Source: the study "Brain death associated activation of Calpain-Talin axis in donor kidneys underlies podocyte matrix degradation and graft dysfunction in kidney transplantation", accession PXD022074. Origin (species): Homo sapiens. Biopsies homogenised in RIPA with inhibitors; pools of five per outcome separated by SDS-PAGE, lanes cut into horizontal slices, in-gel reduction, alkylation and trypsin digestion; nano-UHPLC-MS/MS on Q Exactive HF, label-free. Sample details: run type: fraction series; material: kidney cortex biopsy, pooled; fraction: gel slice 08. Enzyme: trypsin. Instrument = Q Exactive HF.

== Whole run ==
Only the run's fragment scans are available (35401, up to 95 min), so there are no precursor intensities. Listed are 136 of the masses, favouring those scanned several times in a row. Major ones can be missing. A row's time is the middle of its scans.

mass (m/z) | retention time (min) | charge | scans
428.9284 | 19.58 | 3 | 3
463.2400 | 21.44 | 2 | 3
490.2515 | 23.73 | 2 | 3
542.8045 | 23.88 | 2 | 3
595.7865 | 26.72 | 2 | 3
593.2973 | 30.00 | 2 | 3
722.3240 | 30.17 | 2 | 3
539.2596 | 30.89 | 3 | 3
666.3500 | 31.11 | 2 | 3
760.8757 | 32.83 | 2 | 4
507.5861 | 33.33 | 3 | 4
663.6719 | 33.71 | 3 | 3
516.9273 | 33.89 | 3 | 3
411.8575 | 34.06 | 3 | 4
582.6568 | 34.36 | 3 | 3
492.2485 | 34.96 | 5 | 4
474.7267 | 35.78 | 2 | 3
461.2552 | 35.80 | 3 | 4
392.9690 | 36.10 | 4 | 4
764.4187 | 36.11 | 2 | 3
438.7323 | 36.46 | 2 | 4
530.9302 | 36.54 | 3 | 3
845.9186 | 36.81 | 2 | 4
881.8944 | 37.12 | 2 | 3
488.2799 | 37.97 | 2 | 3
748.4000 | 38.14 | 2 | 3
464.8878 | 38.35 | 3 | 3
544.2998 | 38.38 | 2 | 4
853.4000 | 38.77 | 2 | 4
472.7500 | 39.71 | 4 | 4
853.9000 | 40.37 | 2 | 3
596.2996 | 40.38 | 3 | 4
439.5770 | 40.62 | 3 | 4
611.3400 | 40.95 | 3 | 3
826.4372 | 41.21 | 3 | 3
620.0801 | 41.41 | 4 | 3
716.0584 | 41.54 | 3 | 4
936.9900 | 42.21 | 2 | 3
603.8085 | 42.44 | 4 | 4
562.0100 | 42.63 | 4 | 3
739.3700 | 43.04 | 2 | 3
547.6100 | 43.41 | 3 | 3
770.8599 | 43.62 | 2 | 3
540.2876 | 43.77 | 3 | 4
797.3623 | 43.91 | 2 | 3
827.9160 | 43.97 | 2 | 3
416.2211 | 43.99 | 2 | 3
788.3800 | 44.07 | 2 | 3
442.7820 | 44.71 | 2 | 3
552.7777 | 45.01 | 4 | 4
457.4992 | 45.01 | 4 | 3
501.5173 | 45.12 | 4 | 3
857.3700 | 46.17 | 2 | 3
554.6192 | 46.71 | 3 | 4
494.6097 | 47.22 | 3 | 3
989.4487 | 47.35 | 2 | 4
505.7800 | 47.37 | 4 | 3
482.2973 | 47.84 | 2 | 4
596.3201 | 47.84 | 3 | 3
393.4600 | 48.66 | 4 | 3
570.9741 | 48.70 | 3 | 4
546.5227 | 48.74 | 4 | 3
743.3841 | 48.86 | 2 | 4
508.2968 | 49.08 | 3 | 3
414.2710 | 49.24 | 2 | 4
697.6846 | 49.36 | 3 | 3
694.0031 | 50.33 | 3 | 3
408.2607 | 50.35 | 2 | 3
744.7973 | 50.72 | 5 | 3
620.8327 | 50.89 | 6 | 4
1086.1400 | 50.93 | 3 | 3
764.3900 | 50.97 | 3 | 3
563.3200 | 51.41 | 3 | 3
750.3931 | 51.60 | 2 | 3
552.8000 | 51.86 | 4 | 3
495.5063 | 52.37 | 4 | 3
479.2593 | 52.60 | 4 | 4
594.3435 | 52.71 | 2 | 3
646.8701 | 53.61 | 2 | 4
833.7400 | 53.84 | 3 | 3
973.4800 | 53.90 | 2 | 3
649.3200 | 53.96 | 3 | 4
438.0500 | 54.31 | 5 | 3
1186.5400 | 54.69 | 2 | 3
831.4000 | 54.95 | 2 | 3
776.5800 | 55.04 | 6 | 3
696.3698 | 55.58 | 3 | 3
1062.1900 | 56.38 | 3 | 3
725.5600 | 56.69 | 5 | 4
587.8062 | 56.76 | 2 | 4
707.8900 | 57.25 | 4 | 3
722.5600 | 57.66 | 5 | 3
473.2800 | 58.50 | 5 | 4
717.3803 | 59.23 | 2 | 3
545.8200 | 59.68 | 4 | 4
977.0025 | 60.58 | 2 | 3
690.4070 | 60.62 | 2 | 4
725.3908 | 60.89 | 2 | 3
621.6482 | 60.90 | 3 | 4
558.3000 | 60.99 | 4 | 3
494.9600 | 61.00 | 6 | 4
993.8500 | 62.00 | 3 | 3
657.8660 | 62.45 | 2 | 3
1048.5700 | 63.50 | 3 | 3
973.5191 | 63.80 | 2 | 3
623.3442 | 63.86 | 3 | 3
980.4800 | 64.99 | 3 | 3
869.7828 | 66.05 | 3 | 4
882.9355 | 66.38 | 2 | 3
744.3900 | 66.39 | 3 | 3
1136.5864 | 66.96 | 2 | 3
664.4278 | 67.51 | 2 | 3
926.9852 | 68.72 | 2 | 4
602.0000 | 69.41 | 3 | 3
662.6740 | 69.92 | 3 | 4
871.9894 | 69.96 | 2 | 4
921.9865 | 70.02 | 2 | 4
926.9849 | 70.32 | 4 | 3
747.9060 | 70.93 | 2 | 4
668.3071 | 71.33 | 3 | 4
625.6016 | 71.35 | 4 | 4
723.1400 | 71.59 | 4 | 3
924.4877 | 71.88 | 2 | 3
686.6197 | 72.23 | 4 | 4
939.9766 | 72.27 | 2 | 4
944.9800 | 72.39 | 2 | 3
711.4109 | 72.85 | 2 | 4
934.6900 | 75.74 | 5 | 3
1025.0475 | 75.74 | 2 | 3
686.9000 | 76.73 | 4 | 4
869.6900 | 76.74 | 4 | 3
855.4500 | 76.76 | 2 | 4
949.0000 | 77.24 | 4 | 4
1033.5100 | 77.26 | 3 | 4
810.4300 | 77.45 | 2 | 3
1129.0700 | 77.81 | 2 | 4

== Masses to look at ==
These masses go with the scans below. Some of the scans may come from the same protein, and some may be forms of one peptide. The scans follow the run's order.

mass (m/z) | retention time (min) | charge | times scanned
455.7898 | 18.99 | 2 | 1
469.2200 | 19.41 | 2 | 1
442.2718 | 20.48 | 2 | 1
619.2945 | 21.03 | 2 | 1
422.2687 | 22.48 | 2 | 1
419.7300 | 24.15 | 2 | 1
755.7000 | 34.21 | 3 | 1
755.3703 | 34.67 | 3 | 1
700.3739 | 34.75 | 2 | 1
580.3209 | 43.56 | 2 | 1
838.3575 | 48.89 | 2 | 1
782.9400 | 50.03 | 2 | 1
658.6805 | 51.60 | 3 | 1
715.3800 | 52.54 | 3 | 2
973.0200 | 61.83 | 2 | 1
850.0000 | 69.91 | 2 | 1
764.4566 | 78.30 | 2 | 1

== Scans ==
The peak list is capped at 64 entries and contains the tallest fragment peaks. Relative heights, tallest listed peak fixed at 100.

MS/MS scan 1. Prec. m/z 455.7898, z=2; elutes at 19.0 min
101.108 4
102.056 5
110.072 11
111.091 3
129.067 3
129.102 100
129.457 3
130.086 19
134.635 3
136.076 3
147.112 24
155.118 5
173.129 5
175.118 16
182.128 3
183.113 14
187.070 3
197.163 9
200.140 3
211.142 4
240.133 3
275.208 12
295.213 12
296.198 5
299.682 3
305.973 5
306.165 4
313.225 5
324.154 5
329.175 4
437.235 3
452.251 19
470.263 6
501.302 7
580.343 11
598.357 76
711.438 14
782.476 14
What each peak is: 147.112 (y1 +K), 275.208 (y2 +K), 501.302 (y4 +PE), 598.357 (y5 +P), 299.682 (y5^2), 711.438 (y6 +L), 782.476 (y7 +A), 200.140 (b2 +KA), 313.225 (b3 +L), 129.102 (y1-18), 130.086 (y1-17), 580.343 (y5-18), 182.128 (b2-18), 183.113 (b2-17), 295.213 (b3-18), 296.198 (b3-17), 101.108 (a1), 211.142 (int(LP)), 324.154 (int(PPE)), 452.251 (int(PPEK)), 102.056 (Imm-E)
Best match: KALPPEKK - very high, 99%
Source protein: Heterogeneous nuclear ribonucleoprotein U (HNRNPU, Q00839)

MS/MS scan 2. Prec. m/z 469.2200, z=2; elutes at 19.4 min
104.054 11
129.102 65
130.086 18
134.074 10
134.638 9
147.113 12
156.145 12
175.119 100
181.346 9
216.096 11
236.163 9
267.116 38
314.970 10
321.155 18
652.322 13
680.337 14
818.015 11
What each peak is: none
Best match: none found

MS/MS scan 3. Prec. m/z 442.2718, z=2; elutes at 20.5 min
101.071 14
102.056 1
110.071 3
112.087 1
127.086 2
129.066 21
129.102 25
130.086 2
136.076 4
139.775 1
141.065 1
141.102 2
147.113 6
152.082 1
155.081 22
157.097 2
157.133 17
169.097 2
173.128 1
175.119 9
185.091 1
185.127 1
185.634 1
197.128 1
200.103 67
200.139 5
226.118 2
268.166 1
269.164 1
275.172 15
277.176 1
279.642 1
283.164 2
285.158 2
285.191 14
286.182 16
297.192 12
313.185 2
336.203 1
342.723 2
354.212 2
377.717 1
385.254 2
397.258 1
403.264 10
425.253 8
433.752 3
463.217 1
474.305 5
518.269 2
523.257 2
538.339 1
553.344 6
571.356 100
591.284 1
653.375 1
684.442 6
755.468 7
What each peak is: 147.113 (y1 +K), 275.172 (y3 +GA), 403.264 (y4 +K), 474.305 (y5 +A), 571.356 (y6 +P), 286.182 (y6^2), 684.442 (y7 +I), 342.723 (y7^2), 755.468 (y8 +A), 129.066 (b2 +GA), 200.103 (b3 +A), 313.185 (b4 +I), 129.102 (y1-18), 130.086 (y1-17), 200.139 (y2-18), 385.254 (y4-18), 101.071 (a2), 285.191 (a4), 433.752 (p-17^2), 141.102 (int(PA-28)), 157.133 (int(AI-28)), 169.097 (int(PA)), 185.127 (int(AI)), 297.192 (int(PAK)), 354.212 (int(PAKG)), 425.253 (int(PAKGA))
Best match: GAAIPAKGAK - very high, 99%
Source protein: Nucleolin (NCL, P19338)

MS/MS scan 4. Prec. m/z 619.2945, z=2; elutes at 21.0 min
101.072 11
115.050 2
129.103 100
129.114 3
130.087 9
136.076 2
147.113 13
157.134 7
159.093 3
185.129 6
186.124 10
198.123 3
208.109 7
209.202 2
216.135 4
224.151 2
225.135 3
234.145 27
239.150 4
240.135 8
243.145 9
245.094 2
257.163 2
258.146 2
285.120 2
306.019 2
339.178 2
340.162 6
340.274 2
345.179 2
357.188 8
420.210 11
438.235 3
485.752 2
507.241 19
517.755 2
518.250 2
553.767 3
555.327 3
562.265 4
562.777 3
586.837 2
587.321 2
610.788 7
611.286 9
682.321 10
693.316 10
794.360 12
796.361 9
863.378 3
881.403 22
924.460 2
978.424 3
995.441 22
What each peak is: 147.113 (y1 +K), 234.145 (y2 +S), 420.210 (y4 +GE), 507.241 (y5 +S), 693.316 (y6 +W), 794.360 (y7 +T), 881.403 (y8 +S), 995.441 (y9 +N), 115.050 (b2 +GG), 243.145 (b3 +K), 357.188 (b4 +N), 129.103 (y1-18), 130.087 (y1-17), 216.135 (y2-18), 345.179 (y3-18), 978.424 (y9-17), 225.135 (b3-18), 339.178 (b4-18), 340.162 (b4-17), 186.124 (int(GK)), 159.093 (Imm-W)
Best match: GGKNSTWSGESK - very high, 99%
Source protein: Nucleolin (NCL, P19338)

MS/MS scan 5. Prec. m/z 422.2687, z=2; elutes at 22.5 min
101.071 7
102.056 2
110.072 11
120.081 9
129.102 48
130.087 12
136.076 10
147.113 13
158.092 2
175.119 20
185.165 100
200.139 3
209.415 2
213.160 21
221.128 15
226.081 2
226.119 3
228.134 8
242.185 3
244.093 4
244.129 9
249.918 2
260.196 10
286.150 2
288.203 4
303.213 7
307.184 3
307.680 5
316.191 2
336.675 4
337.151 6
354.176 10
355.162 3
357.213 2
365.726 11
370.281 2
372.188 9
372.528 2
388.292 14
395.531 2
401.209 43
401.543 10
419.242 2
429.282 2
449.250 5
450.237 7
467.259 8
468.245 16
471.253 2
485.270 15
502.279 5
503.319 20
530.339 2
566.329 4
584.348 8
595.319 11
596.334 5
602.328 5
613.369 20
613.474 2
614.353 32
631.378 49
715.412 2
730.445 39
What each peak is: 147.113 (y1 +K), 260.196 (y2 +L), 388.292 (y3 +K), 503.319 (y4 +D), 631.378 (y5 +Q), 316.191 (y5^2), 730.445 (y6 +V), 365.726 (y6^2), 213.160 (b2 +IV), 129.102 (y1-18), 130.087 (y1-17), 242.185 (y2-18), 370.281 (y3-18), 613.369 (y5-18), 614.353 (y5-17), 307.184 (y5-18^2), 307.680 (y5-17^2), 357.213 (y6-17^2), 566.329 (b5-18), 185.165 (a2), 200.139 (int(VQ-28)), 228.134 (int(VQ)), 244.093 (int(QD)), 244.129 (int(DK)), 372.188 (int(QDK)), 471.253 (int(VQDK)), 485.270 (int(QDKL)), 101.071 (Imm-Q)
Best match: IVQDKLK - very high, 99%
Source protein: Transportin-2 (TNPO2, O14787)

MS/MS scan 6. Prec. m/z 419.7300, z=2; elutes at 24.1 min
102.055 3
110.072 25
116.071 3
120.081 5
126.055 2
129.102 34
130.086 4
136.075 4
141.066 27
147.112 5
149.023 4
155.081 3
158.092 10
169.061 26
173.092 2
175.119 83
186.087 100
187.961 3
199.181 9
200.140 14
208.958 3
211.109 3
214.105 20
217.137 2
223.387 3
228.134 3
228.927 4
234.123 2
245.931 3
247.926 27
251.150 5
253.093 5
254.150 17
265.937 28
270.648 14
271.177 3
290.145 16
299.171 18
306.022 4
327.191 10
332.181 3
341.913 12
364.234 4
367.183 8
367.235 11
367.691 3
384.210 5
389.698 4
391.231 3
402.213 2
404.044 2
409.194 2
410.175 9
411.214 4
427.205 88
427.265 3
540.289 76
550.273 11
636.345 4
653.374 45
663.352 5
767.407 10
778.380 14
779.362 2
What each peak is: 175.119 (y1 +R), 290.145 (y2 +D), 427.205 (y3 +H), 540.289 (y4 +L), 270.648 (y4^2), 653.374 (y5 +L), 327.191 (y5^2), 767.407 (y6 +N), 384.210 (y6^2), 186.087 (b2 +AN), 299.171 (b3 +L), 409.194 (y3-18), 410.175 (y3-17), 636.345 (y5-17), 169.061 (b2-17), 158.092 (a2), 271.177 (a3), 411.214 (p-17^2), 200.140 (int(NL-28)), 228.134 (int(NL)), 251.150 (int(LH)), 253.093 (int(HD)), 364.234 (int(LLH)), 110.072 (Imm-H)
Best match: ANLLHDR - very high, 99%
Source protein: Protein EFR3 homolog A (EFR3A, Q14156)

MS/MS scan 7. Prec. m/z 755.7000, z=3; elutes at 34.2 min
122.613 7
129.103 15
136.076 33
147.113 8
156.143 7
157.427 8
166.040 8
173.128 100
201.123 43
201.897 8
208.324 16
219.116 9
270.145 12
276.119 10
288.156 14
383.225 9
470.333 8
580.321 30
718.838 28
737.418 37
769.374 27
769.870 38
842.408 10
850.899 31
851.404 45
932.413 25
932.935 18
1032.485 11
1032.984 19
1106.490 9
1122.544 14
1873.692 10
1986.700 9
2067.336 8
What each peak is: 147.113 (y1 +K), 580.321 (y5), 769.870 (y14^2), 851.404 (y15^2 +Y), 932.935 (y16^2 +Y), 1032.984 (y18^2 +SL), 201.123 (b2 +SI), 288.156 (b3 +S), 129.103 (y1-18), 1106.490 (y10-17), 270.145 (b3-18), 383.225 (b4-18), 173.128 (a2), 136.076 (Imm-Y)
Best match: SISLYYTGEKGQN[+0.9840]QDYRGGK - very low, 20%; alternatively SISLYYTGEKGQNQDYRGGK isolated at M+1 - very low, 15%; alternatively SISLYYTGEKGQNQ[+0.9840]DYRGGK - very low, 5%; alternatively SISLYYTGEKGQ[+0.9840]NQDYRGGK - very low, 5%; alternatively another sequence or form - low, 55%
Source protein: Nucleolin (NCL, P19338), if the peptide is right

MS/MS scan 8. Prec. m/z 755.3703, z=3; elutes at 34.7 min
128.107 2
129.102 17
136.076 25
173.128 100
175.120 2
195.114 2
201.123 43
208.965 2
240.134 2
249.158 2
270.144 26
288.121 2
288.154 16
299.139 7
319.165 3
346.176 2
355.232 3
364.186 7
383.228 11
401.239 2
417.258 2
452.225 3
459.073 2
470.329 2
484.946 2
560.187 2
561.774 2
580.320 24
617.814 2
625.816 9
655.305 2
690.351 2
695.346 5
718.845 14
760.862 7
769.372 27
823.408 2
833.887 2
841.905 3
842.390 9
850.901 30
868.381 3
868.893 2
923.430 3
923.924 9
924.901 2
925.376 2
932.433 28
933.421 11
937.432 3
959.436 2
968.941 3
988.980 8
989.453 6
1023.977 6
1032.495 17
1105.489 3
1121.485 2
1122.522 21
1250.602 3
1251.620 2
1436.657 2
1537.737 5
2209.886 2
What each peak is: 417.258 (y4), 580.320 (y5 +Y), 695.346 (y6 +D), 823.408 (y7 +Q), 937.432 (y8 +N), 1122.522 (y10 +GQ), 561.774 (y10^2), 1250.602 (y11 +K), 625.816 (y11^2), 718.845 (y13^2 +GE), 1537.737 (y14 +T), 769.372 (y14^2), 850.901 (y15^2 +Y), 932.433 (y16^2 +Y), 988.980 (y17^2 +L), 1032.495 (y18^2 +S), 201.123 (b2 +SI), 288.154 (b3 +S), 401.239 (b4 +L), 129.102 (y1-18), 1105.489 (y10-17), 760.862 (y14-17^2), 841.905 (y15-18^2), 842.390 (y15-17^2), 923.430 (y16-18^2), 923.924 (y16-17^2), 1023.977 (y18-17^2), 270.144 (b3-18), 383.228 (b4-18), 833.887 (b15-18^2), 173.128 (a2), 288.121 (int(TGE)), 346.176 (int(SLY-18)), 364.186 (int(SLY)), 136.076 (Imm-Y)
Best match: SISLYYTGEKGQNQDYRGGK - very high, 99%
Source protein: Nucleolin (NCL, P19338)

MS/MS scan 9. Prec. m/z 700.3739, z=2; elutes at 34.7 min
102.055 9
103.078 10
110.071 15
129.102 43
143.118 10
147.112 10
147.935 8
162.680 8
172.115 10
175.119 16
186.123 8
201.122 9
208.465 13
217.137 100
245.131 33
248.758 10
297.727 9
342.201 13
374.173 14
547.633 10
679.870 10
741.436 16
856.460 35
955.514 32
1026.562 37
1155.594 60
What each peak is: 147.112 (y1 +K), 741.436 (y6), 856.460 (y7 +D), 1026.562 (y9 +AV), 1155.594 (y10 +E), 245.131 (b2 +MI), 374.173 (b3 +E), 129.102 (y1-18), 217.137 (a2), 102.055 (Imm-E)
Best match: MIEAVDNNLRPK - very high, 99%
Source protein: Anoctamin-6 (ANO6, Q4KMQ2)

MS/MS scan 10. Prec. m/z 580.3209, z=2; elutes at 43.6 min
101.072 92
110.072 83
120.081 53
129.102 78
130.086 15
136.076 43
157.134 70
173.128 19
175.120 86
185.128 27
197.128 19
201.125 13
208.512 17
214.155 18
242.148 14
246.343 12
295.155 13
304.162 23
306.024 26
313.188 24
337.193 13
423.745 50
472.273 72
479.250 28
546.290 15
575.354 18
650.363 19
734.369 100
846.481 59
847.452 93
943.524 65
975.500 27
What each peak is: 175.120 (y1 +R), 304.162 (y2 +E), 546.290 (y4 +LE), 734.369 (y6 +ST), 847.452 (y7 +I), 185.128 (b2 +AL), 313.188 (b3 +Q), 479.250 (y8-18^2), 157.134 (a2), 101.072 (Imm-Q)
Best match: ALQISTLEER - very high, 99%
Source protein: N-alpha-acetyltransferase 16, NatA auxiliary subunit (NAA16, Q6N069)

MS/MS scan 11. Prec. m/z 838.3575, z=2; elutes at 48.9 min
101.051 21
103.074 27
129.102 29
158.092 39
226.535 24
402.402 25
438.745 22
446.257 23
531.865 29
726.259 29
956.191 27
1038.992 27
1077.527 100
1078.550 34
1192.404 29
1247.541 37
What each peak is: 446.257 (y4), 1247.541 (y9), 129.102 (y1-18), 158.092 (a2)
Best match: NAENWC[+57.0215]YYEGLEK - low, 60%; alternatively another sequence or form - low, 40%
Source protein: N-alpha-acetyltransferase 16, NatA auxiliary subunit (NAA16, Q6N069), if the peptide is right

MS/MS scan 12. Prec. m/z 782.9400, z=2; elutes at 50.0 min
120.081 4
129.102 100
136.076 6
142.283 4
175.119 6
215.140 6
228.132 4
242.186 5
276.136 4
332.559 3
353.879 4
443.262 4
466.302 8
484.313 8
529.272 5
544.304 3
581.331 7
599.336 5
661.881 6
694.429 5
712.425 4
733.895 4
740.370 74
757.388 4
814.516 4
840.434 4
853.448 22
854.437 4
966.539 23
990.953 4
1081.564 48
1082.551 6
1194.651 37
What each peak is: 175.119 (y1 +R), 529.272 (y4 +PQE), 740.370 (y6 +PN), 853.448 (y7 +I), 966.539 (y8 +I), 1081.564 (y9 +D), 1194.651 (y10 +I), 661.881 (y11^2 +K), 484.313 (b4), 599.336 (b5 +D), 712.425 (b6 +I), 466.302 (b4-18), 581.331 (b5-18), 215.140 (a2), 242.186 (int(LK))
Best match: ELKIDIIPNPQER - very high, 99%
Source protein: Heat shock protein HSP 90-beta (HSP90AB1, P08238) (or a close relative)

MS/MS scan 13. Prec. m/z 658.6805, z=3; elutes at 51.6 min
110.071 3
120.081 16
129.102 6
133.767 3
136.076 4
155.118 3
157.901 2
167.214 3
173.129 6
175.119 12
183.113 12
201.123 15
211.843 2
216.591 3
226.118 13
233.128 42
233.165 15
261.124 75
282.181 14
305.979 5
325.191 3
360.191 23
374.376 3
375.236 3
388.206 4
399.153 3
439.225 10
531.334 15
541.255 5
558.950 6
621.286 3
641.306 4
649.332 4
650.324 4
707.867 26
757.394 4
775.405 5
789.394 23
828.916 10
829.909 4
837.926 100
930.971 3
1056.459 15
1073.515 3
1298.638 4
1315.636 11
What each peak is: 175.119 (y1 +R), 375.236 (y3 +LS), 531.334 (y4 +R), 775.405 (y6 +ED), 388.206 (y6^2), 707.867 (y12^2), 789.394 (y13^2 +Y), 837.926 (y14^2 +P), 558.950 (y14^3), 930.971 (y16^2 +SV), 201.123 (b2 +LS), 757.394 (y6-18), 1073.515 (y9-17), 1298.638 (y11-17), 649.332 (y11-18^2), 828.916 (y14-18^2), 183.113 (b2-18), 282.181 (b3-18), 173.129 (a2), 226.118 (int(PQ)), 233.128 (int(PY-28)), 261.124 (int(PY)), 360.191 (int(VPY)), 136.076 (Imm-Y)
Best match: LSVPYVPQVTDEDRLSR - very high, 99%
Source protein: Protein EFR3 homolog A (EFR3A, Q14156)

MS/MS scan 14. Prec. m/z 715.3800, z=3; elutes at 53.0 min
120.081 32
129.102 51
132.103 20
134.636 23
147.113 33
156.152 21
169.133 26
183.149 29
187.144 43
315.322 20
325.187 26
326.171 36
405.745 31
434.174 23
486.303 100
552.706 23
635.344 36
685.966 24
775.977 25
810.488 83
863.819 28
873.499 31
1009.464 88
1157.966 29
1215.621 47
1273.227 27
What each peak is: none
Best match: unassigned

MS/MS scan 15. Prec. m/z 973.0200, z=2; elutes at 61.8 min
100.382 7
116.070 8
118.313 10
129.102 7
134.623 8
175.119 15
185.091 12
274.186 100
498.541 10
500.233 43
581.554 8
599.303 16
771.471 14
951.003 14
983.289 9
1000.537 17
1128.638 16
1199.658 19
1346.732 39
What each peak is: 175.119 (y1 +R), 274.186 (y2 +V), 771.471 (y7), 1000.537 (y9 +ND), 1128.638 (y10 +K), 1199.658 (y11 +A), 1346.732 (y12 +F), 185.091 (b2 +[+26.0157]-TG), 500.233 (b5 +ISD), 599.303 (b6 +V)
Best match: [+26.0157]-TGISDVFAKNDLAVVDVR - high, 85%; alternatively another sequence or form - very low, 15%
Source protein: Nucleolin (NCL, P19338)

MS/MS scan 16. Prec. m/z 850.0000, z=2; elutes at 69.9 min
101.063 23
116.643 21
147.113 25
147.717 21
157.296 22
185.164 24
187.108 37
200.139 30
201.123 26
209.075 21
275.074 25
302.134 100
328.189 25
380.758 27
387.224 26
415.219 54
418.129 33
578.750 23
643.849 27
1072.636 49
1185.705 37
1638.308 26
What each peak is: 147.113 (y1 +K), 1072.636 (y9), 187.108 (b2 +SV), 302.134 (b3 +D), 415.219 (b4 +L), 387.224 (a4), 201.123 (int(TV)), 328.189 (int(VDL))
Best match: SVDLVIQELINTVKK - high, 90%
Source protein: Dynamin-3 (DNM3, Q9UQ16)

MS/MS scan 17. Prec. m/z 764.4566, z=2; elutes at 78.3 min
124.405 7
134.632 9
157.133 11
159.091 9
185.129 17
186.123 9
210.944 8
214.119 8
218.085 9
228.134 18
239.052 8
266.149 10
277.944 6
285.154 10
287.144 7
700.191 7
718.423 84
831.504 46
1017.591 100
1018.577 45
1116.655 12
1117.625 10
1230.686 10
What each peak is: 718.423 (y6), 831.504 (y7 +I), 1017.591 (y8 +W), 1116.655 (y9 +V), 1230.686 (y10 +N), 185.129 (b2 +AL), 157.133 (a2), 186.123 (int(NV-28)), 214.119 (int(NV)), 228.134 (int(IN)), 159.091 (Imm-W)
Best match: ALINVWIPSVFLR - very high, 99%
Source protein: Sorting nexin-29 (SNX29, Q8TEQ0)

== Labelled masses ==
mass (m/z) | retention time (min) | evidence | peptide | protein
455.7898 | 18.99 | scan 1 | KALPPEKK | HNRNPU
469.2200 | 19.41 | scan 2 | not assigned | -
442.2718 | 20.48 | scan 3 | GAAIPAKGAK | NCL
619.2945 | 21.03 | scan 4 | GGKNSTWSGESK | NCL
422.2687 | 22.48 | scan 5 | IVQDKLK | TNPO2
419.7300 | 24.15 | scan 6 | ANLLHDR | EFR3A
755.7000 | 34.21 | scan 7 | SISLYYTGEKGQN[+0.9840]QDYRGGK (only a guess) | NCL, if the peptide is right
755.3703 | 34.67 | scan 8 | SISLYYTGEKGQNQDYRGGK | NCL
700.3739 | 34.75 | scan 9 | MIEAVDNNLRPK | ANO6
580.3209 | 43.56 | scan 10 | ALQISTLEER | NAA16
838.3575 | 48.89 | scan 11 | NAENWC[+57.0215]YYEGLEK (uncertain) | NAA16, if the peptide is right
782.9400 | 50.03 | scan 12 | ELKIDIIPNPQER | HSP90AB1 (or a close relative)
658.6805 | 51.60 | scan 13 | LSVPYVPQVTDEDRLSR | EFR3A
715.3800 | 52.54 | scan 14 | not assigned | -
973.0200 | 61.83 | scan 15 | [+26.0157]-TGISDVFAKNDLAVVDVR | NCL
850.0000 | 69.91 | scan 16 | SVDLVIQELINTVKK | DNM3
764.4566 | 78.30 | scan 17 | ALINVWIPSVFLR | SNX29

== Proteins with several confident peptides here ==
- Scans 3, 4, 8 and 15: 4 peptides of Nucleolin (NCL, P19338). These scans cover residues 126-135, 325-342 and 458-486 of its 710 residues. Scan 7 may belong here too.
- Scans 6 and 13: 2 peptides of Protein EFR3 homolog A (EFR3A, Q14156). These scans cover residues 679-695 and 771-777 of its 821 residues.